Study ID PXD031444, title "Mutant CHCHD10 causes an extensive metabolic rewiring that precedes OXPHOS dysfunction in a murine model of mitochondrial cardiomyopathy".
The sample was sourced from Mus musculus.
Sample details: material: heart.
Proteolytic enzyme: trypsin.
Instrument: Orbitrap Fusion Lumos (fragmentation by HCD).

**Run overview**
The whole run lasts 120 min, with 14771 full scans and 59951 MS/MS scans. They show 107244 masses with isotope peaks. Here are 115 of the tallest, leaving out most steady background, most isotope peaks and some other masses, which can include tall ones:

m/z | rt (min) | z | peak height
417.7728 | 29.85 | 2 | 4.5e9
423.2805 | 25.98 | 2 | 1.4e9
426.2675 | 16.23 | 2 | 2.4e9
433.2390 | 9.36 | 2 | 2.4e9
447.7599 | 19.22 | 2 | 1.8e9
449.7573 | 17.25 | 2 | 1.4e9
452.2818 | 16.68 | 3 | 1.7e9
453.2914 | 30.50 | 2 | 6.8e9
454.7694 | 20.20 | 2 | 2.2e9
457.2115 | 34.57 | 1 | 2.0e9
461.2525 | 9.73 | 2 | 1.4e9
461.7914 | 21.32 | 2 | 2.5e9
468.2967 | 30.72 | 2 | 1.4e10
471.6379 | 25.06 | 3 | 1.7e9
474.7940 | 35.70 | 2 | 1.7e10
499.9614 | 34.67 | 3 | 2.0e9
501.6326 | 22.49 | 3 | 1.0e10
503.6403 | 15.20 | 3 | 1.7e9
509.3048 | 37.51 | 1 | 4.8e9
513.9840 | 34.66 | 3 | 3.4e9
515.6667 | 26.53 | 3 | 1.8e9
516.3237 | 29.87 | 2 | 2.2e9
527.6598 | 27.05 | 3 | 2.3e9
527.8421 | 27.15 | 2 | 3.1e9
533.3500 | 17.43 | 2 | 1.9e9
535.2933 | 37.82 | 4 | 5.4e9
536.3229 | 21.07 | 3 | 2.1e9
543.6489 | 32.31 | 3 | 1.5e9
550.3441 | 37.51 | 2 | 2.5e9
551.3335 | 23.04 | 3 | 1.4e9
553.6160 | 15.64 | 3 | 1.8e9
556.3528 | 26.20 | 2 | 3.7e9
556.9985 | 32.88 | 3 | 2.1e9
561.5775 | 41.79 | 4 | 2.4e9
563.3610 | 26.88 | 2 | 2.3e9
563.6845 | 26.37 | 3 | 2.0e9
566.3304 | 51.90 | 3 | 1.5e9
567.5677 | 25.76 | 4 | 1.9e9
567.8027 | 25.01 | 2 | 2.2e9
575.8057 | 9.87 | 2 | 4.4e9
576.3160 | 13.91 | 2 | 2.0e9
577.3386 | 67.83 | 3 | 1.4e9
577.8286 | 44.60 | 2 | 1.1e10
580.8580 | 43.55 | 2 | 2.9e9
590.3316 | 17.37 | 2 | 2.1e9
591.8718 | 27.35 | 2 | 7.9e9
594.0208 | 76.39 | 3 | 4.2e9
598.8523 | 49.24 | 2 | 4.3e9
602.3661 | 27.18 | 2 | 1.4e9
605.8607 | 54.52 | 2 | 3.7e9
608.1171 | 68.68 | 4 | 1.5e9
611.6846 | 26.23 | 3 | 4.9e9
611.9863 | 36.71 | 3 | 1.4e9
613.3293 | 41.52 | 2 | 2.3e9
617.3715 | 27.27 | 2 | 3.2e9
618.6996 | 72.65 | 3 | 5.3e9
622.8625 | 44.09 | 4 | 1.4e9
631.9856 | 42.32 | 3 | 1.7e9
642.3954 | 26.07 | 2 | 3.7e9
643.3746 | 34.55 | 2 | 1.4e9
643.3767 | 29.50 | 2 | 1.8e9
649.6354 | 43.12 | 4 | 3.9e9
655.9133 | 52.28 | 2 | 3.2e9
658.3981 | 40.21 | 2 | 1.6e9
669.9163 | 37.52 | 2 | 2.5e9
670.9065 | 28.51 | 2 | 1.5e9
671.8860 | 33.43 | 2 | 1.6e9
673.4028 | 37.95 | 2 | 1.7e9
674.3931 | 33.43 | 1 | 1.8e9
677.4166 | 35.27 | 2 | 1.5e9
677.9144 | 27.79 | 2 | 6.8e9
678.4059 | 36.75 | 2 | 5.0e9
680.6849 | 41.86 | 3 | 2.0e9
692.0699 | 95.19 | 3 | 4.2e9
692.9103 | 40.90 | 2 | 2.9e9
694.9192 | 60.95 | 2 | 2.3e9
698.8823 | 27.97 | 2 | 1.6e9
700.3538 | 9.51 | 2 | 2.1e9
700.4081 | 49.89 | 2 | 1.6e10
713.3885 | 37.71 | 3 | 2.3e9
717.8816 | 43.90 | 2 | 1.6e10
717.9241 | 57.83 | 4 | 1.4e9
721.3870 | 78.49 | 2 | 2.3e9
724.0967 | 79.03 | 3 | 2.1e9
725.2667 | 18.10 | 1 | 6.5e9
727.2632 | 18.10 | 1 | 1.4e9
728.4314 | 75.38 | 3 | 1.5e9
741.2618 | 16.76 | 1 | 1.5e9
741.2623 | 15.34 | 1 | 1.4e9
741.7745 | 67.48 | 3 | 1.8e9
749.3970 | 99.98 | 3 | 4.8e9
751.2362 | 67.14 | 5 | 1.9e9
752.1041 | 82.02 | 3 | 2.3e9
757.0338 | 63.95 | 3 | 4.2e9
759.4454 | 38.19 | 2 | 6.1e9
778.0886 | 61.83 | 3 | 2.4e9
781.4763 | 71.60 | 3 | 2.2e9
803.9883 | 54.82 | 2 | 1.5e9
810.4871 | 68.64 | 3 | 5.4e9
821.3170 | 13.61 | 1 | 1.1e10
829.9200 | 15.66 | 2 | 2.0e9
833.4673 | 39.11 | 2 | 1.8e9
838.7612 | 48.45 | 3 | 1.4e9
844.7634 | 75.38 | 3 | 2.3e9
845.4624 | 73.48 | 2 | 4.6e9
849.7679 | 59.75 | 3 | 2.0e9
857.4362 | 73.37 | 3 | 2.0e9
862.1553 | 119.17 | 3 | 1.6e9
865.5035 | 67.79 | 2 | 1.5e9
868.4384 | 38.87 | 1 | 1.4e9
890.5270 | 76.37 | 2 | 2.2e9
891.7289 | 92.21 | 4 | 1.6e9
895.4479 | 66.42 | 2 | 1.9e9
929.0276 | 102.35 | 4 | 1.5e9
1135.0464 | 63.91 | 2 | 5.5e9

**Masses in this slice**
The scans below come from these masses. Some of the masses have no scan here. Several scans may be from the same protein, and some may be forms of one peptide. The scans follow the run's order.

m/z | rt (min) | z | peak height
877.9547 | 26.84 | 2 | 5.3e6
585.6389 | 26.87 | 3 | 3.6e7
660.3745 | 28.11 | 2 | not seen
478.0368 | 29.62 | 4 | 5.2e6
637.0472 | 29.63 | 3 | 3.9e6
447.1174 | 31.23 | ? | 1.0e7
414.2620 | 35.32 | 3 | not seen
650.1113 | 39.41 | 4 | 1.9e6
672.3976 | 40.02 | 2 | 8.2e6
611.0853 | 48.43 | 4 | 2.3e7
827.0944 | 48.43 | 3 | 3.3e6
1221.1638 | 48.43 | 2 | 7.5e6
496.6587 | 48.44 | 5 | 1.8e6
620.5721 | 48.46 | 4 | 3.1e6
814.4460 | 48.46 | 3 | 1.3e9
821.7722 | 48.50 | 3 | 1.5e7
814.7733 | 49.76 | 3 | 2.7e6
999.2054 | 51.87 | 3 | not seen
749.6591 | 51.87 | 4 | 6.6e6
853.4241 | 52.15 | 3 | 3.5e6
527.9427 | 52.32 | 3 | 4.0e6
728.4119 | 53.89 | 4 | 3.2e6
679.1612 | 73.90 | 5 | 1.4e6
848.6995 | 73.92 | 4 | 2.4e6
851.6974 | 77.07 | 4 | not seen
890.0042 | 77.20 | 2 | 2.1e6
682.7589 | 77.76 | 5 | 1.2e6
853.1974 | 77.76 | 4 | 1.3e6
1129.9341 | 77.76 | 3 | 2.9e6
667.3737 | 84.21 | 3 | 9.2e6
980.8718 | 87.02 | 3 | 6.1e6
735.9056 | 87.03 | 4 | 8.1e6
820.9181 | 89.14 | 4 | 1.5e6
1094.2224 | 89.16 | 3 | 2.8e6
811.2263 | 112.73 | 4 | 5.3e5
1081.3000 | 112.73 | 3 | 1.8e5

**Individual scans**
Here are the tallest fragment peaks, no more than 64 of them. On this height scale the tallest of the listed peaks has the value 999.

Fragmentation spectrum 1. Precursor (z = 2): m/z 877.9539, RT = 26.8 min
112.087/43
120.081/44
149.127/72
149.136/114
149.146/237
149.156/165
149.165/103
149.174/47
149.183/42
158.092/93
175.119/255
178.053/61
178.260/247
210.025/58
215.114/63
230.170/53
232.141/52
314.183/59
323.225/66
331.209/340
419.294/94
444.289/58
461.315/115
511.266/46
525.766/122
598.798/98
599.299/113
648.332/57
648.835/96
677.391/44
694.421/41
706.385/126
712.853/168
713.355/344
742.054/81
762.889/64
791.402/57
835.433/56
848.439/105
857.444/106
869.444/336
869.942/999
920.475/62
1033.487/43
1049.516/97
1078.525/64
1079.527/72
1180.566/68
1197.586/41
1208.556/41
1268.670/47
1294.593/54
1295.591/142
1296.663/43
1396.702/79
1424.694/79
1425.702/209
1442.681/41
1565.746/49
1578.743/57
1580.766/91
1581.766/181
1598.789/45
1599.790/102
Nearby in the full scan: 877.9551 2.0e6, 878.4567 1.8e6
Peptide call: [TMTpro]-RSENEEFVEVGR
Confidence in the match: high
Source protein: cAMP-dependent protein kinase type I-alpha regulatory subunit (Prkar1a, Q9DBC7)
Assignments: 112.087 [immonium R-NH3] | 120.081 [immonium F] | 158.092 [y1-NH3] | 175.119 [y1] | 215.114 [y2-NH3] | 232.141 [y2] | 314.183 [y3-NH3] | 331.209 [y3] | 461.315 [b1] | 598.798 [b7++] | 599.299 [b7++ iso1] | 648.332 [b8++] | 677.391 [b3] | 706.385 [y6] | 712.853 [b9++] | 835.433 [y7] | 869.444 [parent-NH3++] | 920.475 [b5] | 1049.516 [b6] | 1078.525 [y9] | 1079.527 [y9 iso1] | 1294.593 [y11] | 1396.702 [a9] | 1424.694 [b9]

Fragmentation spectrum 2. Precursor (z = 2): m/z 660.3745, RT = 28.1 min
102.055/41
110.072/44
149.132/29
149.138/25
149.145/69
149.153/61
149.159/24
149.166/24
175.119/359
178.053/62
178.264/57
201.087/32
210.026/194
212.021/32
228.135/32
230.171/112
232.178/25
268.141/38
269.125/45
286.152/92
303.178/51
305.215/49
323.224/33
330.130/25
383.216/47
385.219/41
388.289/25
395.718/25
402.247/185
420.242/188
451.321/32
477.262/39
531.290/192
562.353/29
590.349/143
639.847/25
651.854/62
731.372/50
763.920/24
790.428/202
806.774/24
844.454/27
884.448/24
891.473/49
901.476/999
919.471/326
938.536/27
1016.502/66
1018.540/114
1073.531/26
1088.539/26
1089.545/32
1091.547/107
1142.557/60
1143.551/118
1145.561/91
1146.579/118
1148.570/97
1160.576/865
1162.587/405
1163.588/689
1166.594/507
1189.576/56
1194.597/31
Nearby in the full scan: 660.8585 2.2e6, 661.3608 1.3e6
Peptide call: [TMTpro]-NLLYEHAR
Confidence in the match: low
Source protein: Serine--tRNA ligase, mitochondrial (Sars2, Q9JJL8), if the peptide is right
Assignments: 102.055 [immonium E] | 110.072 [immonium H] | 175.119 [y1] | 305.215 [cleaved tag] | 383.216 [y3] | 651.854 [parent-NH3++] | 884.448 [y7-NH3] | 901.476 [y7]
Apparently also in the isolation window: [TMTpro]-DGLAEEVQR (2+), giving 303.178 [y2] | 402.247 [y3] | 477.262 [b2] | 531.290 [y4] | 590.349 [b3] | 731.372 [y6] | 790.428 [b5] | 844.454 [y7] | 919.471 [b6] | 1018.540 [b7]

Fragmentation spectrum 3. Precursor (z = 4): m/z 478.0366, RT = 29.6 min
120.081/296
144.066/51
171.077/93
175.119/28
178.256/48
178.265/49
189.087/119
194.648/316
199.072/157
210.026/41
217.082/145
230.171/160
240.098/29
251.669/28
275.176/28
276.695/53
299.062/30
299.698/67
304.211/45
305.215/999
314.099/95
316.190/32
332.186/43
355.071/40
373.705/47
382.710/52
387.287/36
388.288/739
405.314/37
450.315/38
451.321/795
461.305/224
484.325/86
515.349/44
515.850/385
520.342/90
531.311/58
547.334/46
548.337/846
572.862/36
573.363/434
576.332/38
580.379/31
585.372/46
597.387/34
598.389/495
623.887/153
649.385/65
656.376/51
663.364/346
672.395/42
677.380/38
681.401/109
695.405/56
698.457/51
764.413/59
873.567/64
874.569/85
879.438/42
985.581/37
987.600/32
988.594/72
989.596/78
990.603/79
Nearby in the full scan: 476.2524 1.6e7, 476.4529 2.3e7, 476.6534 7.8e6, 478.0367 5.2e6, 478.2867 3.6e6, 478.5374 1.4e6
Peptide call: DK[TMTpro]DTDK[TMTpro]FK[TMTpro]
Confidence in the match: high
Source protein: Eukaryotic translation initiation factor 4H (Eif4h, Q9WUK2)
Assignments: 120.081 [immonium F] | 189.087 [int(DT-CO)] | 199.072 [int(DT-H2O)] | 217.082 [int(DT)] | 299.698 [y2++] | 305.215 [cleaved tag] | 332.186 [b3++] | 373.705 [b4-H2O++] | 382.710 [b4++] | 451.321 [y1] | 515.850 [y3++] | 520.342 [a2] | 531.311 [b2-NH3] | 548.337 [b2] | 573.363 [y4++] | 580.379 [y2-H2O] | 598.389 [y2] | 623.887 [y5++] | 649.385 [int(K[TMTpro]DT)] | 656.376 [b6++] | 663.364 [b3] | 672.395 [y6-H2O++] | 681.401 [y6++] | 695.405 [int(DK[TMTpro]F)] | 764.413 [b4] | 879.438 [b5]

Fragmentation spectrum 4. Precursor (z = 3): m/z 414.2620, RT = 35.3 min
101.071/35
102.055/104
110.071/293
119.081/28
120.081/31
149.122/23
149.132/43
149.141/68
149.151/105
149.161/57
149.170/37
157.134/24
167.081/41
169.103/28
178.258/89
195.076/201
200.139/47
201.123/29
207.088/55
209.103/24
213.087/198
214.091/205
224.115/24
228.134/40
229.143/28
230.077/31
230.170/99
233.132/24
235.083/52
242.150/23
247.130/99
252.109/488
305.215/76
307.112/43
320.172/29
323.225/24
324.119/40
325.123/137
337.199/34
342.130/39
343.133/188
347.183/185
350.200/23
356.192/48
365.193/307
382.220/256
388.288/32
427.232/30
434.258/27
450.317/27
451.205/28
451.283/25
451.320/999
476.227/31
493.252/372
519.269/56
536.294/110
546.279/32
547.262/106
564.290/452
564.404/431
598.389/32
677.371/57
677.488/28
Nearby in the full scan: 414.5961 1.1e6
Peptide call: HNIQALLK[TMTpro]
Confidence in the match: high
Source protein: cAMP-dependent protein kinase type I-alpha regulatory subunit (Prkar1a, Q9DBC7)
Assignments: 101.071 [immonium Q] | 110.071 [immonium H] | 200.139 [int(NI-CO)] | 224.115 [a2] | 228.134 [int(NI)] | 235.083 [b2-NH3] | 242.150 [int(IQ)] | 247.130 [b4++] | 252.109 [b2] | 305.215 [cleaved tag] | 337.199 [a3] | 347.183 [b3-H2O] | 356.192 [int(NIQ)] | 365.193 [b3] | 427.232 [int(NIQA)] | 451.320 [y1] | 476.227 [b4-NH3] | 493.252 [b4] | 536.294 [a5] | 546.279 [b5-H2O] | 547.262 [b5-NH3] | 564.290 [b5] | 564.404 [y2] | 677.371 [b6] | 677.488 [y3]

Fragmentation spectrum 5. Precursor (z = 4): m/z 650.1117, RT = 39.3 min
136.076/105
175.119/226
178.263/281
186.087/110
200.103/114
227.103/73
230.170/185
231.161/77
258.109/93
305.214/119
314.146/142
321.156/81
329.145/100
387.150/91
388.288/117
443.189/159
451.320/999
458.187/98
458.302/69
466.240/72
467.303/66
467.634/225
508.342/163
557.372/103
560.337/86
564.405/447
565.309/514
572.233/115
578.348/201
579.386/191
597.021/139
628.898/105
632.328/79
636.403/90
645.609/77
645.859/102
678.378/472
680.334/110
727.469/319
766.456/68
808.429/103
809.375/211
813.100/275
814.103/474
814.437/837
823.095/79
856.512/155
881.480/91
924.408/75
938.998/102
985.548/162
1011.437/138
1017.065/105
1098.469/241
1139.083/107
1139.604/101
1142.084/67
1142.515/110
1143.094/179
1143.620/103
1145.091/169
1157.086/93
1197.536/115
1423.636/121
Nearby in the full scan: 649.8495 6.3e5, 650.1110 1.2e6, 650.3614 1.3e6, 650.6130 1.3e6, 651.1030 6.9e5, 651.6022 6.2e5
Peptide call: [TMTpro]-RLPAK[TMTpro]PEVSSDEDVQYR
Confidence in the match: high
Source protein: Trifunctional enzyme subunit alpha, mitochondrial (Hadha, Q8BMS1)
Assignments: 136.076 [immonium Y] | 175.119 [y1] | 231.161 [b1++] | 305.214 [cleaved tag] | 321.156 [y2-NH3] | 466.240 [y3] | 467.634 [b7+++] | 557.372 [b2-NH3] | 565.309 [y4] | 579.386 [b5-NH3++] | 597.021 [b11+++] | 645.609 [parent-H2O++++] | 645.859 [parent-NH3++++] | 678.378 [b13+++] | 680.334 [y5] | 809.375 [y6] | 924.408 [y7] | 1011.437 [y8] | 1017.065 [b13++] | 1098.469 [y9] | 1197.536 [y10] | 1423.636 [y12]

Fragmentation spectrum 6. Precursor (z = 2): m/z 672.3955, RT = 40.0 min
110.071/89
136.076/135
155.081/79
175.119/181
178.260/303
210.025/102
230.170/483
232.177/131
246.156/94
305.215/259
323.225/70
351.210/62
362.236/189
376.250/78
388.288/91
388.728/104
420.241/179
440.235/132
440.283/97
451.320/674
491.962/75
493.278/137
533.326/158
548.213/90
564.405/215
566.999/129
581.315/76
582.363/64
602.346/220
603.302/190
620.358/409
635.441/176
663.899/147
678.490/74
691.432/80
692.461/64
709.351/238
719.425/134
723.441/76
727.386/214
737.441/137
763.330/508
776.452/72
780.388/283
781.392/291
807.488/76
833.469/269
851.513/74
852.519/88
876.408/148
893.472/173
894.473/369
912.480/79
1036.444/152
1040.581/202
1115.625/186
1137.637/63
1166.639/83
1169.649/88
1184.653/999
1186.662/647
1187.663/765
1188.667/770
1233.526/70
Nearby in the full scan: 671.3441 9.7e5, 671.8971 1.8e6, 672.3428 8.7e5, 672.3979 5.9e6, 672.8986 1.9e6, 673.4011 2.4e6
Peptide call: [TMTpro]-GMSEALK[TMTpro]
Confidence in the match: high
Source protein: Mth938 domain-containing protein (Aamdc, Q8R0P4)
Assignments: 305.215 [cleaved tag] | 362.236 [b1] | 451.320 [y1] | 493.278 [b2] | 564.405 [y2] | 635.441 [y3] | 709.351 [b4] | 780.388 [b5] | 851.513 [y5] | 893.472 [b6]

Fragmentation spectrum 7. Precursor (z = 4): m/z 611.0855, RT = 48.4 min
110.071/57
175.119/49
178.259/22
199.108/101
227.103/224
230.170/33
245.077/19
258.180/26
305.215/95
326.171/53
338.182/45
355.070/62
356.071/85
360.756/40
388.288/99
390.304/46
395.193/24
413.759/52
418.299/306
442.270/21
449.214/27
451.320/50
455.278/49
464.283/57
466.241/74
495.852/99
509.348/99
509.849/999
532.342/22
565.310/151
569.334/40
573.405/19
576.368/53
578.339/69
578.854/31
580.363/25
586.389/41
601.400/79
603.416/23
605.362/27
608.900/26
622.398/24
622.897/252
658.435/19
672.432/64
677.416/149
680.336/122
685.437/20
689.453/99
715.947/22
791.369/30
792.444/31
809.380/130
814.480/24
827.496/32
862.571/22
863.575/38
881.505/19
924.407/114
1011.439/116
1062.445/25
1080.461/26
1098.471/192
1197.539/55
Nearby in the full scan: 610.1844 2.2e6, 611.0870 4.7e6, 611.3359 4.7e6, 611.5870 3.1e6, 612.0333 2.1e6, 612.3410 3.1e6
Against scan 5, this peptide measures about 156.10 Da lighter. Shared peaks include scan 5's y3, y4, y5, y6, y7, y8, y9 and y10.
Peptide call: [TMTpro]-LPAK[TMTpro]PEVSSDEDVQYR
Confidence in the match: high
Source protein: Trifunctional enzyme subunit alpha, mitochondrial (Hadha, Q8BMS1)
Assignments: 175.119 [y1] | 199.108 [int(PE-CO)] | 227.103 [int(PE)] | 245.077 [int(DE)] | 305.215 [cleaved tag] | 326.171 [int(PEV)] | 338.182 [y2] | 390.304 [a1] | 418.299 [b1] | 449.214 [y3-NH3] | 466.241 [y3] | 509.849 [b4++] | 565.310 [y4] | 586.389 [b3] | 601.400 [int(PAK[TMTpro])] | 622.897 [b6++] | 672.432 [b7++] | 680.336 [y5] | 715.947 [b8++] | 791.369 [y6-H2O] | 809.380 [y6] | 827.496 [int(PAK[TMTpro]PE)] | 881.505 [b11++] | 924.407 [y7] | 1011.439 [y8] | 1080.461 [y9-H2O] | 1098.471 [y9] | 1197.539 [y10]
Apparently also in the isolation window: [TMTpro]-TVAIHTLDPEK[TMTpro] (3+), giving 451.320 [y1] | 576.368 [b3] | 580.363 [y2] | 677.416 [y3] | 689.453 [b4] | 792.444 [y4]

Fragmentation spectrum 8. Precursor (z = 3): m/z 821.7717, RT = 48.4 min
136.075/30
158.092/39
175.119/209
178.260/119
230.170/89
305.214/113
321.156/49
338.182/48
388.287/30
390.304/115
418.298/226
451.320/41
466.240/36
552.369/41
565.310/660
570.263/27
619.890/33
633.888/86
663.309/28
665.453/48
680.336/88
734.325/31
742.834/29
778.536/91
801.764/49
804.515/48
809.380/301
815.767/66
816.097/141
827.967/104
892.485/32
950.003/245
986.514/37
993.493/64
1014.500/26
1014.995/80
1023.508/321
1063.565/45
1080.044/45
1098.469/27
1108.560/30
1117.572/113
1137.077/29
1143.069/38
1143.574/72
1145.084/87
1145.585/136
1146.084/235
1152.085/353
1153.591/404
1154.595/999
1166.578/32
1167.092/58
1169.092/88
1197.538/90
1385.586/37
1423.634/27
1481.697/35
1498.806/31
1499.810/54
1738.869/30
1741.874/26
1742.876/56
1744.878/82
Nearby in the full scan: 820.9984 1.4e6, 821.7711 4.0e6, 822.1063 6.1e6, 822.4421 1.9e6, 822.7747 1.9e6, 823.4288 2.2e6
Against scan 7, this peptide measures about 21.98 Da heavier. The peaks in common include scan 7's y1, y2, y3, y4, y5, y6, y9 and y10. Moved by the same mass, divided by the ion's charge: that scan's b6++ to 633.888, b11++ to 892.485.
Peptide call: [TMTpro]-LPAK[TMTpro]PEVSSDEDVQYR and a sodium ion in place of a proton (+21.982 Da), position not fixed by the fragments
Confidence in the match: fairly high
Source protein: Trifunctional enzyme subunit alpha, mitochondrial (Hadha, Q8BMS1)
Assignments: 136.075 [immonium Y] | 158.092 [y1-NH3] | 175.119 [y1] | 305.214 [cleaved tag] | 321.156 [y2-NH3] | 338.182 [y2] | 390.304 [a1] | 418.298 [b1] | 466.240 [y3] | 565.310 [y4] | 633.888 [b6++] | 663.309 [y5-NH3] | 680.336 [y5] | 809.380 [y6] | 815.767 [parent-H2O+++] | 816.097 [parent-NH3+++] | 827.967 [b10++] | 892.485 [b11++] | 950.003 [b12++] | 1014.500 [y15-H2O++] | 1014.995 [y15-NH3++] | 1023.508 [y15++] | 1063.565 [b14++] | 1098.469 [y9] | 1197.538 [y10]

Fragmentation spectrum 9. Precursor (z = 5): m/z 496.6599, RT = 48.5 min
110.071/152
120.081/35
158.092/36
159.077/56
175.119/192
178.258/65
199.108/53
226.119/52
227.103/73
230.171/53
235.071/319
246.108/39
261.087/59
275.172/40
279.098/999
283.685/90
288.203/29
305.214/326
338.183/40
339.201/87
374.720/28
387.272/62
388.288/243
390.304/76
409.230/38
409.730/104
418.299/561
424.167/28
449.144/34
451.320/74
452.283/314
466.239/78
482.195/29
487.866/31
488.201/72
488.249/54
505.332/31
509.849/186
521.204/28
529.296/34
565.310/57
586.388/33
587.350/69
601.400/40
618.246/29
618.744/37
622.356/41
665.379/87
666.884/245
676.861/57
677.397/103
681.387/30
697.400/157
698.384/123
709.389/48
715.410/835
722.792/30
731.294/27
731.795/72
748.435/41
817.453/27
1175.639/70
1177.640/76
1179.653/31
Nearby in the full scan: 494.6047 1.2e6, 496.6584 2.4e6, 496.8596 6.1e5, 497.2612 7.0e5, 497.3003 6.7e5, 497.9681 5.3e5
Against scan 7, this peptide measures about 37.95 Da heavier. The peaks in common include scan 7's b1, b3, b4++, y1, y2, y3 and y4.
Peptide call: [TMTpro]-LPAK[TMTpro]PEVSSDEDVQYR with a calcium ion in place of two protons (+37.947 Da) (unlocalised)
Confidence in the match: fairly high
Source protein: Trifunctional enzyme subunit alpha, mitochondrial (Hadha, Q8BMS1)
Assignments: 158.092 [y1-NH3] | 175.119 [y1] | 305.214 [cleaved tag] | 338.183 [y2] | 390.304 [a1] | 418.299 [b1] | 424.167 [y6++] | 466.239 [y3] | 509.849 [b4++] | 565.310 [y4] | 586.388 [b3] | 618.246 [y10++] | 618.744 [y10++ iso1] | 731.294 [y12++]

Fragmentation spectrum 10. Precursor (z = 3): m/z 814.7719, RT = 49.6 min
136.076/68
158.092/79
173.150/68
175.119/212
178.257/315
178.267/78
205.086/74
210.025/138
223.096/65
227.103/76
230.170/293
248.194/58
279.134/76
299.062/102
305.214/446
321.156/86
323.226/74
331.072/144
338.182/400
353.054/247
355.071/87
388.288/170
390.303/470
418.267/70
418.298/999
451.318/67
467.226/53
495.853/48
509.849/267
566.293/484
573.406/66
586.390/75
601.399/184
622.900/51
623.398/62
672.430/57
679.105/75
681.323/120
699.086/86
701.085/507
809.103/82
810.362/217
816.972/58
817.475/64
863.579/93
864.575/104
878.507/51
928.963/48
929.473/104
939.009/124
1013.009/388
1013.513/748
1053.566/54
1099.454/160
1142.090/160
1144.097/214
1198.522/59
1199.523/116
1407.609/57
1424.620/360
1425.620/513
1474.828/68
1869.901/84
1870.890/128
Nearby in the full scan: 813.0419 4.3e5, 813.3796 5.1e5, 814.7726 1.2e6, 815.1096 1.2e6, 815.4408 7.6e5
Compared with scan 7, the neutral mass is about 0.98 Da heavier. Recurring here: scan 7's b1, b3, b4++, b6++, b7++, y1 and y2. Shifted by that mass: that scan's y3 to 467.226, y4 to 566.293, y5 to 681.323, y6 to 810.362, y9 to 1099.454.
Peptide call: [TMTpro]-LPAK[TMTpro]PEVSSDEDVQ[Deamidated]YR
Confidence in the match: high
Source protein: Trifunctional enzyme subunit alpha, mitochondrial (Hadha, Q8BMS1)
Assignments: 136.076 [immonium Y] | 158.092 [y1-NH3] | 175.119 [y1] | 227.103 [int(PE)] | 305.214 [cleaved tag] | 321.156 [y2-NH3] | 338.182 [y2] | 390.303 [a1] | 418.298 [b1] | 467.226 [y3] | 509.849 [b4++] | 566.293 [y4] | 586.390 [b3] | 601.399 [int(PAK[TMTpro])] | 622.900 [b6++] | 623.398 [b6++ iso1] | 672.430 [b7++] | 681.323 [y5] | 809.103 [parent-NH3+++] | 810.362 [y6] | 816.972 [b10++] | 817.475 [b10++ iso1] | 928.963 [y13++] | 929.473 [y13++ iso1] | 939.009 [b12++] | 1013.009 [y15++] | 1013.513 [y15++ iso1] | 1099.454 [y9] | 1198.522 [y10] | 1424.620 [y12] | 1425.620 [y12 iso1]

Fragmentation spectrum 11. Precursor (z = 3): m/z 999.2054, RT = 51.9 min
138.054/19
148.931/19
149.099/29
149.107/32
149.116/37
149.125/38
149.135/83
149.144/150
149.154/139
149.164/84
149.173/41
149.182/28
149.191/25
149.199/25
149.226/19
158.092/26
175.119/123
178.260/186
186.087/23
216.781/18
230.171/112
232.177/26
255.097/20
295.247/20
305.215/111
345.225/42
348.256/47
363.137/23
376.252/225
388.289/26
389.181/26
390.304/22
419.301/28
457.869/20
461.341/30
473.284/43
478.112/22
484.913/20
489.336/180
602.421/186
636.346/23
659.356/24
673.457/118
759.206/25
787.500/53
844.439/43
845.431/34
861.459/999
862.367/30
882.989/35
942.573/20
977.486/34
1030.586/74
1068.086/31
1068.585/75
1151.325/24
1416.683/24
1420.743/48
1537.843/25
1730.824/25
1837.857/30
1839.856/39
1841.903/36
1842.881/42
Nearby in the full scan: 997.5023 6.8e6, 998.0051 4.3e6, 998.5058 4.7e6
Peptide call: [TMTpro]-ALLANQDSDQVQK[TMTpro]DPQYQGLR
Confidence in the match: high
Source protein: Serine--tRNA ligase, mitochondrial (Sars2, Q9JJL8)
Assignments: 158.092 [y1-NH3] | 175.119 [y1] | 186.087 [int(AN)] | 305.215 [cleaved tag] | 345.225 [y3] | 348.256 [a1] | 376.252 [b1] | 389.181 [int(PQY)] | 461.341 [a2] | 473.284 [y4] | 489.336 [b2] | 602.421 [b3] | 636.346 [y5] | 673.457 [b4] | 787.500 [b5] | 844.439 [y7-NH3] | 861.459 [y7] | 1030.586 [b7] | 1068.086 [b14++] | 1068.585 [b14++ iso1]

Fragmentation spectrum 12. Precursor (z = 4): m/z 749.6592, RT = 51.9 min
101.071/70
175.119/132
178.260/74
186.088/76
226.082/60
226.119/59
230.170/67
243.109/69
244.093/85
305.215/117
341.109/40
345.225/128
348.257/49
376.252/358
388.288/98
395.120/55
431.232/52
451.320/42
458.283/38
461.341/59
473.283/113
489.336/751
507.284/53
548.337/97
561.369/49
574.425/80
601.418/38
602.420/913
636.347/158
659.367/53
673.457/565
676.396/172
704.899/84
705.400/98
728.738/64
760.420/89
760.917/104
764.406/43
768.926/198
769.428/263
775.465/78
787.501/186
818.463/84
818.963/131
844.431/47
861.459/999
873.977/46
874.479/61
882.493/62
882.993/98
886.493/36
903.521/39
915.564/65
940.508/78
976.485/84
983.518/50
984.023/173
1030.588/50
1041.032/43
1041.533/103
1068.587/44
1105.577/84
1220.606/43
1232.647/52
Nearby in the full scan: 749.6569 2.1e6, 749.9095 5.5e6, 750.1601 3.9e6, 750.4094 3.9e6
Same neutral mass as scan 11, in a different charge state and at about the same time. Shared peaks include scan 11's b4, b5, b7, y1, y3, y4, y5 and y7.
Peptide call: [TMTpro]-ALLANQDSDQVQK[TMTpro]DPQYQGLR
Confidence in the match: high
Source protein: Serine--tRNA ligase, mitochondrial (Sars2, Q9JJL8)
Assignments: 101.071 [immonium Q] | 175.119 [y1] | 186.088 [int(AN)] | 226.119 [int(PQ)] | 243.109 [int(NQ)] | 244.093 [int(QD)] | 305.215 [cleaved tag] | 345.225 [y3] | 348.257 [a1] | 376.252 [b1] | 431.232 [y7++] | 461.341 [a2] | 473.283 [y4] | 489.336 [b2] | 548.337 [int(K[TMTpro]D)] | 561.369 [int(QK[TMTpro])] | 574.425 [a3] | 602.420 [b3] | 636.347 [y5] | 673.457 [b4] | 676.396 [int(QK[TMTpro]D)] | 704.899 [y9++] | 705.400 [y9++ iso1] | 760.420 [y10-NH3++] | 760.917 [y10-NH3++ iso1] | 764.406 [y6] | 768.926 [y10++] | 769.428 [y10++ iso1] | 775.465 [int(VQK[TMTpro]D)] | 787.501 [b5] | 818.463 [y11++] | 818.963 [y11++ iso1] | 844.431 [y7-NH3] | 861.459 [y7] | 873.977 [y12-NH3++] | 874.479 [y12-NH3++ iso1] | 882.493 [y12++] | 882.993 [y12++ iso1] | 915.564 [b6] | 976.485 [y8] | 983.518 [y14++] | 1030.588 [b7] | 1041.032 [y15++] | 1041.533 [y15++ iso1] | 1232.647 [b9]

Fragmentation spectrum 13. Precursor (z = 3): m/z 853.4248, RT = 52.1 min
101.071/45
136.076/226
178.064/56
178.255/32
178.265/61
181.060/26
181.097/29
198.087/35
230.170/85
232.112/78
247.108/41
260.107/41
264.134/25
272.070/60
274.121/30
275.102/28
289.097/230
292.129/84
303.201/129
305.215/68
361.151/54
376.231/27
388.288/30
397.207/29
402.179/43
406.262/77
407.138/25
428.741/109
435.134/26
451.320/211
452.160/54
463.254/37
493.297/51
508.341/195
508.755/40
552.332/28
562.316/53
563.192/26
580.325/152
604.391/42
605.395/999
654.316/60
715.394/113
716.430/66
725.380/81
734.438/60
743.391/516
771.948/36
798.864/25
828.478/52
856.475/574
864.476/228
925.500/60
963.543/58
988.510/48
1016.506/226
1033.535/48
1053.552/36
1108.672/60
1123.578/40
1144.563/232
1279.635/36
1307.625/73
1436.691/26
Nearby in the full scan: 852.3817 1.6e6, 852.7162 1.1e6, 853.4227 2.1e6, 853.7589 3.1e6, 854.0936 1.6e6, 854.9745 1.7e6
Peptide call: not identified

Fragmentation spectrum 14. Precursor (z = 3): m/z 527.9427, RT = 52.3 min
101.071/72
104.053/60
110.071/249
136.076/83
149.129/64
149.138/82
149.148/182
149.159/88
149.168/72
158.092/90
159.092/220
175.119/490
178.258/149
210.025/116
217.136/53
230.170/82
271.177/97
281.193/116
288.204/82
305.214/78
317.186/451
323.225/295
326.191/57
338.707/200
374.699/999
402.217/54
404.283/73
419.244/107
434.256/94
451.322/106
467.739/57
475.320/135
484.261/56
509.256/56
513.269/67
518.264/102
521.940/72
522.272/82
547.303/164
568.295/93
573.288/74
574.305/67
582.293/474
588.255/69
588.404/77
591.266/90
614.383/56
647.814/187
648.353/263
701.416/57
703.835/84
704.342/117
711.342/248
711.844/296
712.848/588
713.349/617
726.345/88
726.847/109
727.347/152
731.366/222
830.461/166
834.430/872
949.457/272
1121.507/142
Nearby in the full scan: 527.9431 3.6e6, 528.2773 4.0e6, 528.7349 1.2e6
Peptide call: [TMTpro]-RGDDWTQMLR
Confidence in the match: high
Source protein: Threonine synthase-like 2 (Thnsl2, Q80W22)
Assignments: 101.071 [immonium Q] | 104.053 [immonium M] | 158.092 [y1-NH3] | 159.092 [immonium W] | 175.119 [y1] | 271.177 [y2-NH3] | 288.204 [y2] | 305.214 [cleaved tag] | 317.186 [b3++] | 374.699 [b4++] | 402.217 [y3-NH3] | 419.244 [y3] | 467.739 [b5++] | 509.256 [b6-H2O++] | 518.264 [b6++] | 521.940 [parent-H2O+++] | 522.272 [parent-NH3+++] | 547.303 [y4] | 573.288 [b7-H2O++] | 582.293 [b7++] | 647.814 [b8++] | 648.353 [y5] | 731.366 [b4-NH3] | 834.430 [y6] | 949.457 [y7] | 1121.507 [y9]

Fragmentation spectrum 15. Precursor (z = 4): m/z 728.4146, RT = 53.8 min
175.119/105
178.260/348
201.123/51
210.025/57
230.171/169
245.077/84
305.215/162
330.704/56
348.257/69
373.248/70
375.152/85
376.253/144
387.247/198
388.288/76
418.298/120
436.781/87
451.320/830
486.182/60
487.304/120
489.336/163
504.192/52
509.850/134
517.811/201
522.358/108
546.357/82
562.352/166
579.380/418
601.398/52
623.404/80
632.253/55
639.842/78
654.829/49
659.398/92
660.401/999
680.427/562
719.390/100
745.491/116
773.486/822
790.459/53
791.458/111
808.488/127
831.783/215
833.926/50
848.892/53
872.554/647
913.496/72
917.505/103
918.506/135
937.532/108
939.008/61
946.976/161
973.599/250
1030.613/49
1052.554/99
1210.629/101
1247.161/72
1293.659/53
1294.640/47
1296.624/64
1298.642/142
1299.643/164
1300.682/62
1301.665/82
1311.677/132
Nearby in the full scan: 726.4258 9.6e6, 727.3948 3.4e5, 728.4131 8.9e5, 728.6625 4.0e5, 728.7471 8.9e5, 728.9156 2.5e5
Against scan 7, the neutral mass is about 469.32 Da heavier. Shared peaks include scan 7's b1, b4++ and y1.
Peptide call: [TMTpro]-LPAK[TMTpro]PEVSSDEDVQYRVITR
Confidence in the match: fairly high
Source protein: Trifunctional enzyme subunit alpha, mitochondrial (Hadha, Q8BMS1)
Assignments: 175.119 [y1] | 305.215 [cleaved tag] | 418.298 [b1] | 509.850 [b4++] | 517.811 [y8++] | 639.842 [y10++] | 790.459 [y6-NH3] | 831.783 [y19+++] | 833.926 [y14++] | 918.506 [y7-NH3] | 939.008 [b12++] | 946.976 [y16++] | 1052.554 [b14++] | 1247.161 [y19++]

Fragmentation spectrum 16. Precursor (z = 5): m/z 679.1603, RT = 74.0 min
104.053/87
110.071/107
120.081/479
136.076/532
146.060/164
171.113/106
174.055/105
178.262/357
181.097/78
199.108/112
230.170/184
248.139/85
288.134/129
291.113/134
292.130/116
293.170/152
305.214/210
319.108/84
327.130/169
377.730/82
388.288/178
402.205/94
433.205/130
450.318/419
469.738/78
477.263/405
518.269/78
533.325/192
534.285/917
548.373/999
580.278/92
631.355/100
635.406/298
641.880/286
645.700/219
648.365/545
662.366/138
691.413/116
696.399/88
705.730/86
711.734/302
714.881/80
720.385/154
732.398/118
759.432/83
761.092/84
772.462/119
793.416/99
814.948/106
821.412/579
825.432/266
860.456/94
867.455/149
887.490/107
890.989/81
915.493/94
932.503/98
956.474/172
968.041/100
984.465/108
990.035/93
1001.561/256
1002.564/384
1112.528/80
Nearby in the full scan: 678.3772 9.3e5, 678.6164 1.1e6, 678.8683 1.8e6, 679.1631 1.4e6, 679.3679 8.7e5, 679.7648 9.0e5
Peptide call: [TMTpro]-GDGPW[Trp->Kynurenin]YQFPTPEK[TMTpro]EFIDHSPK[TMTpro]
Confidence in the match: fairly high
Source protein: NADH dehydrogenase [ubiquinone] 1 beta subcomplex subunit 5, mitochondrial (Ndufb5, Q9CQH3)
Assignments: 110.071 [immonium H] | 120.081 [immonium F] | 136.076 [immonium Y] | 171.113 [int(PT-CO)] | 181.097 [int(PT-H2O)] | 199.108 [int(PT)] | 288.134 [int(PW[Trp->Kynurenin])] | 292.130 [int(YQ)] | 305.214 [cleaved tag] | 377.730 [y4-H2O++] | 477.263 [b2] | 534.285 [b3] | 548.373 [y2] | 635.406 [y3] | 645.700 [y11+++] | 711.734 [y13+++] | 772.462 [y4] | 793.416 [a5] | 821.412 [b5] | 887.490 [y5] | 956.474 [a6] | 968.041 [y11++] | 984.465 [b6] | 1112.528 [b7]

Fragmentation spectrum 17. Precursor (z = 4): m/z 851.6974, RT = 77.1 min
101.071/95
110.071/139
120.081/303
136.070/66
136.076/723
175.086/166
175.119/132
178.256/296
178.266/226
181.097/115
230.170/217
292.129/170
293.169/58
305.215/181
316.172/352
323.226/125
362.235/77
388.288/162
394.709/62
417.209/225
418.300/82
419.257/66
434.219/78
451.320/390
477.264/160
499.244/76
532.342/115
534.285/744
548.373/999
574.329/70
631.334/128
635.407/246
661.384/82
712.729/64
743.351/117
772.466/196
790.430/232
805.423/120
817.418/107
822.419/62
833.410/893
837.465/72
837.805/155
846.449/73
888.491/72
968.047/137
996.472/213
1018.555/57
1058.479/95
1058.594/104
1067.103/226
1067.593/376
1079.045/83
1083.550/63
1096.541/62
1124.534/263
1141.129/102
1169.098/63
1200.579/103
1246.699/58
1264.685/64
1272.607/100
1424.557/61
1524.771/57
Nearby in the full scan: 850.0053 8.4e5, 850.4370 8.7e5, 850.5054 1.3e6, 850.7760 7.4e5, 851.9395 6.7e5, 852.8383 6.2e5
Against scan 16, the neutral mass is about 12.00 Da heavier. Shared peaks include scan 16's b2, b3, y2, y3, y4 and y11++. Shifted by that mass: that scan's b5 to 833.410, b6 to 996.472, b7 to 1124.534.
Peptide call: [TMTpro]-GDGPW[Oxidation]YQFPTPEK[TMTpro]EFIDHSPK[TMTpro]
Confidence in the match: medium
Source protein: NADH dehydrogenase [ubiquinone] 1 beta subcomplex subunit 5, mitochondrial (Ndufb5, Q9CQH3), if the peptide is right
Assignments: 101.071 [immonium Q] | 110.071 [immonium H] | 120.081 [immonium F] | 136.076 [immonium Y] | 292.129 [int(YQ)] | 305.215 [cleaved tag] | 362.235 [b1] | 451.320 [y1] | 477.264 [b2] | 534.285 [b3] | 548.373 [y2] | 574.329 [y7++] | 631.334 [b4] | 635.407 [y3] | 772.466 [y4] | 805.423 [a5] | 833.410 [b5] | 968.047 [y11++] | 996.472 [b6] | 1018.555 [y12++] | 1058.594 [y13-NH3++] | 1067.103 [y13++] | 1096.541 [a7] | 1124.534 [b7]

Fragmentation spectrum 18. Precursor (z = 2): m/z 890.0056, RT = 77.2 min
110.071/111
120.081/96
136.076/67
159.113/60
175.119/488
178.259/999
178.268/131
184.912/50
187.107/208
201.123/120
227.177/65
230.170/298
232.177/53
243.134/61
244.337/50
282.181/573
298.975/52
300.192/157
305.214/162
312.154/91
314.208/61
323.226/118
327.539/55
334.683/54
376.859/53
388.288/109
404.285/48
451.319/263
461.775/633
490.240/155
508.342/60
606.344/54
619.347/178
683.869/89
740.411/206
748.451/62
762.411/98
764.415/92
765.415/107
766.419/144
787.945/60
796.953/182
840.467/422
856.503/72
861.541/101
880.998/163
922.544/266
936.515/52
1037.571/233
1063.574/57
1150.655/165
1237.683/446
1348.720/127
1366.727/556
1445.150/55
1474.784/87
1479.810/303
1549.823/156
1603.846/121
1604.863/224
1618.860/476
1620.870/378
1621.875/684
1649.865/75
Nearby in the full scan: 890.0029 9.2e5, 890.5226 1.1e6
Peptide call: VSILESLDK[TMTpro]WER
Confidence in the match: high
Source protein: cAMP-dependent protein kinase type I-alpha regulatory subunit (Prkar1a, Q9DBC7)
Assignments: 159.113 [a2] | 175.119 [y1] | 187.107 [b2] | 201.123 [int(SI)] | 227.177 [int(IL)] | 243.134 [int(LE)] | 282.181 [b3-H2O] | 300.192 [b3] | 305.214 [cleaved tag] | 314.208 [int(SIL)] | 490.240 [y3] | 619.347 [y7++] | 683.869 [y8++] | 740.411 [y9++] | 748.451 [int(SLDK[TMTpro])] | 787.945 [y10-H2O++] | 796.953 [y10++] | 840.467 [y11++] | 880.998 [parent-H2O++] | 922.544 [y4] | 1037.571 [y5] | 1150.655 [y6] | 1237.683 [y7] | 1348.720 [y8-H2O] | 1366.727 [y8] | 1479.810 [y9]

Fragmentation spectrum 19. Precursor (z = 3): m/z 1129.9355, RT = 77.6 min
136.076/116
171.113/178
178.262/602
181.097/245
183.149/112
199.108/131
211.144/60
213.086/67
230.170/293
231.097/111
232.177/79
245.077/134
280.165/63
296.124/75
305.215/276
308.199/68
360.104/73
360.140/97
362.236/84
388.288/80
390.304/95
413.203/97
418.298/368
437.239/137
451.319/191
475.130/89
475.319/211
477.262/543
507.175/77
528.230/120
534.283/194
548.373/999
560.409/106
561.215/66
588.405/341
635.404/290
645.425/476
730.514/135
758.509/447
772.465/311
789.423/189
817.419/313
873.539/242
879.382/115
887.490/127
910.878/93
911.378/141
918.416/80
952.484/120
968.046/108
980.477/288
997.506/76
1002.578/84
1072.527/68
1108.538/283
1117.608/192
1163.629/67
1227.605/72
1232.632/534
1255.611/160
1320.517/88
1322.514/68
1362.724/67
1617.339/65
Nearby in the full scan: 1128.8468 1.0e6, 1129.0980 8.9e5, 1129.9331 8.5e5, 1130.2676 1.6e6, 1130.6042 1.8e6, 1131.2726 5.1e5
Against scan 16, this peptide measures about 3.98 Da lighter. Shared peaks include that scan's b2, b3, y2, y3, y4, y5 and y11++. Shifted by that mass: that scan's b5 to 817.419, b6 to 980.477, b7 to 1108.538.
Peptide call: [TMTpro]-GDGPWYQFPTPEK[TMTpro]EFIDHSPK[TMTpro]
Confidence in the match: high
Source protein: NADH dehydrogenase [ubiquinone] 1 beta subcomplex subunit 5, mitochondrial (Ndufb5, Q9CQH3)
Assignments: 136.076 [immonium Y] | 305.215 [cleaved tag] | 362.236 [b1] | 451.319 [y1] | 477.262 [b2] | 534.283 [b3] | 548.373 [y2] | 635.404 [y3] | 772.465 [y4] | 789.423 [a5] | 817.419 [b5] | 887.490 [y5] | 952.484 [a6] | 968.046 [y11++] | 980.477 [b6] | 1108.538 [b7] | 1227.605 [a8] | 1255.611 [b8]

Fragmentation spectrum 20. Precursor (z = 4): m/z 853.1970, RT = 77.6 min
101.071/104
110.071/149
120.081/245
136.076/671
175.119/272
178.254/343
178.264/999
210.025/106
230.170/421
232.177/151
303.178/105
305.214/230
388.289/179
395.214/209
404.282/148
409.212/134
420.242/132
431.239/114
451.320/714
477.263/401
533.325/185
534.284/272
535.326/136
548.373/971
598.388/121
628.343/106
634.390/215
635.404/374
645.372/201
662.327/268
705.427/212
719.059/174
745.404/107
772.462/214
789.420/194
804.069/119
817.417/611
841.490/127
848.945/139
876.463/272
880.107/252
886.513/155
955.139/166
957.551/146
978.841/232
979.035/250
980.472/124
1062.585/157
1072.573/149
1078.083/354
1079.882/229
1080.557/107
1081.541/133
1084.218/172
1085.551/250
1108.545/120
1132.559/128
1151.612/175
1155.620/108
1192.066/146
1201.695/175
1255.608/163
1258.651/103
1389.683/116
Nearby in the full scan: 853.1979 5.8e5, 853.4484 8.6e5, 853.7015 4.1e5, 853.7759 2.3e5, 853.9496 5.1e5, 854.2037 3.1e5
Compared with scan 19, the neutral mass is about 21.97 Da heavier. Shared peaks include that scan's b5, b6, b7, b8, y1, y2, y3 and y4. Shifted by that mass, divided by the ion's charge: that scan's y11++ to 979.035.
Peptide call: [TMTpro]-GDGPWYQFPTPEK[TMTpro]EFIDHSPK[TMTpro] + a sodium ion in place of a proton (+21.982 Da) (site open)
Confidence in the match: fairly high
Source protein: NADH dehydrogenase [ubiquinone] 1 beta subcomplex subunit 5, mitochondrial (Ndufb5, Q9CQH3)
Assignments: 101.071 [immonium Q] | 110.071 [immonium H] | 120.081 [immonium F] | 136.076 [immonium Y] | 305.214 [cleaved tag] | 451.320 [y1] | 477.263 [b2] | 534.284 [b3] | 548.373 [y2] | 635.404 [y3] | 719.059 [y13+++] | 772.462 [y4] | 789.420 [a5] | 817.417 [b5] | 848.945 [parent-NH3++++] | 979.035 [y11++] | 980.472 [b6] | 1078.083 [y13++] | 1108.545 [b7] | 1151.612 [y14++] | 1255.608 [b8]

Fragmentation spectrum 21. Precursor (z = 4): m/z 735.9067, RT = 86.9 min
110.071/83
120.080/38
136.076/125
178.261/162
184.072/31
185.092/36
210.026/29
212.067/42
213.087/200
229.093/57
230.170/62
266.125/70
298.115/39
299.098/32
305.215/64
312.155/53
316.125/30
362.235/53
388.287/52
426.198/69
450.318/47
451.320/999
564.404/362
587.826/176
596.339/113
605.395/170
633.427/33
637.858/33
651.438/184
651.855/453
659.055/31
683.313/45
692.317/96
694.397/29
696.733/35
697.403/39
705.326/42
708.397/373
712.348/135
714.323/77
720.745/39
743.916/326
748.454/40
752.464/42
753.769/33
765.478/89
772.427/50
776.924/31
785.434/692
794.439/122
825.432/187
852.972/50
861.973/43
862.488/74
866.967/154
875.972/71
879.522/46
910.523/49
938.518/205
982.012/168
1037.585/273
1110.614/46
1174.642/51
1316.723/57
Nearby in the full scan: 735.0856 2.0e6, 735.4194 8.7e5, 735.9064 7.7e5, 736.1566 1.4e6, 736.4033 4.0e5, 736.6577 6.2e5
Peptide call: [TMTpro]-EYDLIVHQLATYPDVNNSIK[TMTpro]
Confidence in the match: high
Source protein: Vacuolar protein sorting-associated protein 26A (Vps26a, P40336)
Assignments: 110.071 [immonium H] | 136.076 [immonium Y] | 185.092 [int(PD-CO)] | 213.087 [int(PD)] | 229.093 [int(NN)] | 266.125 [int(HQ)] | 298.115 [int(NNS-H2O)] | 305.215 [cleaved tag] | 312.155 [int(PDV)] | 316.125 [int(NNS)] | 426.198 [int(PDVN)] | 451.320 [y1] | 564.404 [y2] | 587.826 [b7++] | 633.427 [y3-H2O] | 651.438 [y3] | 651.855 [b8++] | 708.397 [b9++] | 712.348 [b3] | 743.916 [b10++] | 748.454 [y4-NH3] | 765.478 [y4] | 785.434 [b11-H2O++] | 794.439 [b11++] | 825.432 [b4] | 862.488 [y5-NH3] | 866.967 [b12-H2O++] | 875.972 [b12++] | 879.522 [y5] | 910.523 [a5] | 938.518 [b5] | 982.012 [b14++] | 1037.585 [b6] | 1174.642 [b7]

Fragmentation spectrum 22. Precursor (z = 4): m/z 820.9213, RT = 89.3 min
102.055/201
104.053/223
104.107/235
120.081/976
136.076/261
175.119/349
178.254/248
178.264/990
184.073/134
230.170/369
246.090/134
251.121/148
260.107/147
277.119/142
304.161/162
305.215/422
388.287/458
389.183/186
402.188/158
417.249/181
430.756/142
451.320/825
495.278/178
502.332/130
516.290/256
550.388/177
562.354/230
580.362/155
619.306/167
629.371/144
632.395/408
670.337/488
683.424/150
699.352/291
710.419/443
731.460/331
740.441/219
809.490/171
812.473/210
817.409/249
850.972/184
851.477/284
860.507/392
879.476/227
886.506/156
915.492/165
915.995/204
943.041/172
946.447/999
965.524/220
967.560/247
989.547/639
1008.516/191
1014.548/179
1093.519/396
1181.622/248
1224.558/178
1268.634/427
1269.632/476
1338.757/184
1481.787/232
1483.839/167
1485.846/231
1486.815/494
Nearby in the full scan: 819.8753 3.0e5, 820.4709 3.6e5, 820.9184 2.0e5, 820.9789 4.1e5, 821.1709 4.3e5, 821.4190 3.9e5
Peptide call: [TMTpro]-SYDFEFMQVEK[TMTpro]PYESYIGANVR
Confidence in the match: high
Source protein: Vacuolar protein sorting-associated protein 26A (Vps26a, P40336)
Assignments: 102.055 [immonium E] | 104.053 [immonium M] | 120.081 [immonium F] | 136.076 [immonium Y] | 175.119 [y1] | 305.215 [cleaved tag] | 516.290 [y5] | 629.371 [y6] | 670.337 [b3] | 817.409 [b4] | 850.972 [y12++] | 851.477 [y12++ iso1] | 879.476 [y8] | 915.492 [y13++] | 915.995 [y13++ iso1] | 946.447 [b5] | 1008.516 [y9] | 1093.519 [b6] | 1224.558 [b7] | 1268.634 [y11] | 1269.632 [y11 iso1]

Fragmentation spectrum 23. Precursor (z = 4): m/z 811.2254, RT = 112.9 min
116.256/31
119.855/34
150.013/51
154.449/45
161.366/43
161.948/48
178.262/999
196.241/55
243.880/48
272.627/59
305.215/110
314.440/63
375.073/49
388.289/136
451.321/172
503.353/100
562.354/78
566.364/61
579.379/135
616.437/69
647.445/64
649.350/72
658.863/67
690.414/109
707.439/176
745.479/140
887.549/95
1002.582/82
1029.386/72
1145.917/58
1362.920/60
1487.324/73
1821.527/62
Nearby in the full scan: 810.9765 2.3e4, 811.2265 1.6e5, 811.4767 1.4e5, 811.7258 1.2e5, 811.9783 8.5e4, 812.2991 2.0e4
Peptide call: [TMTpro]-VVLEAADETTLK[TMTpro]ELAETLQQK[TMTpro]
Confidence in the match: fairly high
Source protein: Putative peptidyl-tRNA hydrolase PTRHD1 (Ptrhd1, D3Z4S3)
Assignments: 305.215 [cleaved tag] | 451.321 [y1] | 503.353 [b2] | 562.354 [y2-NH3] | 579.379 [y2] | 616.437 [b3] | 647.445 [int(TLK[TMTpro])] | 690.414 [y3-NH3] | 707.439 [y3] | 745.479 [b4] | 887.549 [b6] | 1002.582 [b7]

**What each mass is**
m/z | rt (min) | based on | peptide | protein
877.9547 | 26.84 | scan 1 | [TMTpro]-RSENEEFVEVGR | Prkar1a
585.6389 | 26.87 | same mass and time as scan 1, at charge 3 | [TMTpro]-RSENEEFVEVGR | Prkar1a
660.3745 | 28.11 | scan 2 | [TMTpro]-NLLYEHAR (only a guess) | Sars2, if the peptide is right
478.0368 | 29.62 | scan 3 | DK[TMTpro]DTDK[TMTpro]FK[TMTpro] | Eif4h
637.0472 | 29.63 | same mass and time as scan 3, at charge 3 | DK[TMTpro]DTDK[TMTpro]FK[TMTpro] | Eif4h
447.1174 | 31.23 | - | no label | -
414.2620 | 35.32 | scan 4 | HNIQALLK[TMTpro] | Prkar1a
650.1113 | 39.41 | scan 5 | [TMTpro]-RLPAK[TMTpro]PEVSSDEDVQYR | Hadha
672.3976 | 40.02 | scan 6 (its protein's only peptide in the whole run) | [TMTpro]-GMSEALK[TMTpro] | Aamdc (rests on one peptide)
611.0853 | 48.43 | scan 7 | [TMTpro]-LPAK[TMTpro]PEVSSDEDVQYR | Hadha
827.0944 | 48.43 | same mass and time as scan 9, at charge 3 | [TMTpro]-LPAK[TMTpro]PEVSSDEDVQYR with a calcium ion in place of two protons (+37.947 Da) (unlocalised) | Hadha
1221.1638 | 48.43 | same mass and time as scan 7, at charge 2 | [TMTpro]-LPAK[TMTpro]PEVSSDEDVQYR | Hadha
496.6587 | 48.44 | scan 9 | [TMTpro]-LPAK[TMTpro]PEVSSDEDVQYR with a calcium ion in place of two protons (+37.947 Da) (unlocalised) | Hadha
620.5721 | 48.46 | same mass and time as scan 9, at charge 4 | [TMTpro]-LPAK[TMTpro]PEVSSDEDVQYR plus a calcium ion in place of two protons (+37.947 Da), site not determined | Hadha
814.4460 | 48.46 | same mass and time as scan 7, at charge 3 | [TMTpro]-LPAK[TMTpro]PEVSSDEDVQYR | Hadha
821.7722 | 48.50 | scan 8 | [TMTpro]-LPAK[TMTpro]PEVSSDEDVQYR plus a sodium ion in place of a proton (+21.982 Da), site not determined | Hadha
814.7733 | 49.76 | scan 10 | [TMTpro]-LPAK[TMTpro]PEVSSDEDVQ[Deamidated]YR | Hadha
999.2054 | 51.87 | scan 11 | [TMTpro]-ALLANQDSDQVQK[TMTpro]DPQYQGLR | Sars2
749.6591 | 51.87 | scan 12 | [TMTpro]-ALLANQDSDQVQK[TMTpro]DPQYQGLR | Sars2
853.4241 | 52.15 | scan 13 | no label | -
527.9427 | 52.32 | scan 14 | [TMTpro]-RGDDWTQMLR | Thnsl2
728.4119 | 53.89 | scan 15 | [TMTpro]-LPAK[TMTpro]PEVSSDEDVQYRVITR | Hadha
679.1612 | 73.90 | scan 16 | [TMTpro]-GDGPW[Trp->Kynurenin]YQFPTPEK[TMTpro]EFIDHSPK[TMTpro] | Ndufb5
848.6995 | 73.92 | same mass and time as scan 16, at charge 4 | [TMTpro]-GDGPW[Trp->Kynurenin]YQFPTPEK[TMTpro]EFIDHSPK[TMTpro] | Ndufb5
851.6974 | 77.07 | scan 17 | [TMTpro]-GDGPW[Oxidation]YQFPTPEK[TMTpro]EFIDHSPK[TMTpro] (uncertain) | Ndufb5, if the peptide is right
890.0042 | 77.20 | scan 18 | VSILESLDK[TMTpro]WER | Prkar1a
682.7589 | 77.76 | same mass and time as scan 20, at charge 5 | [TMTpro]-GDGPWYQFPTPEK[TMTpro]EFIDHSPK[TMTpro] and a sodium ion in place of a proton (+21.982 Da), position not fixed by the fragments | Ndufb5
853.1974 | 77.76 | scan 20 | [TMTpro]-GDGPWYQFPTPEK[TMTpro]EFIDHSPK[TMTpro] with a sodium ion in place of a proton (+21.982 Da); the site is not settled | Ndufb5
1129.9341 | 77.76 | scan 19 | [TMTpro]-GDGPWYQFPTPEK[TMTpro]EFIDHSPK[TMTpro] | Ndufb5
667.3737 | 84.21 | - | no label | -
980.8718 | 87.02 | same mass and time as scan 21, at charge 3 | [TMTpro]-EYDLIVHQLATYPDVNNSIK[TMTpro] | Vps26a
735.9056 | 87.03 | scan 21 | [TMTpro]-EYDLIVHQLATYPDVNNSIK[TMTpro] | Vps26a
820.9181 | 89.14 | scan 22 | [TMTpro]-SYDFEFMQVEK[TMTpro]PYESYIGANVR | Vps26a
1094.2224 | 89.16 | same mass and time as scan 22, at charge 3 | [TMTpro]-SYDFEFMQVEK[TMTpro]PYESYIGANVR | Vps26a
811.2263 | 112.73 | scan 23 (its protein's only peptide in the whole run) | [TMTpro]-VVLEAADETTLK[TMTpro]ELAETLQQK[TMTpro] | Ptrhd1 (rests on one peptide)
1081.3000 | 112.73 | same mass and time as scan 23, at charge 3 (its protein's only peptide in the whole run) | [TMTpro]-VVLEAADETTLK[TMTpro]ELAETLQQK[TMTpro] | Ptrhd1 (rests on one peptide)

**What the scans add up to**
- Scans 1, 4 and 18: 3 peptides of cAMP-dependent protein kinase type I-alpha regulatory subunit (Prkar1a, Q9DBC7). These scans cover residues 25-32, 253-264 and 306-317 of its 381 residues.
- Scans 5, 7, 8, 9, 10 and 15: 3 peptides of Trifunctional enzyme subunit alpha, mitochondrial (Hadha, Q8BMS1). These scans cover residues 660-680 of its 763 residues.
- Scans 21 and 22: 2 peptides of Vacuolar protein sorting-associated protein 26A (Vps26a, P40336). These scans cover residues 106-127 and 146-165 of its 327 residues.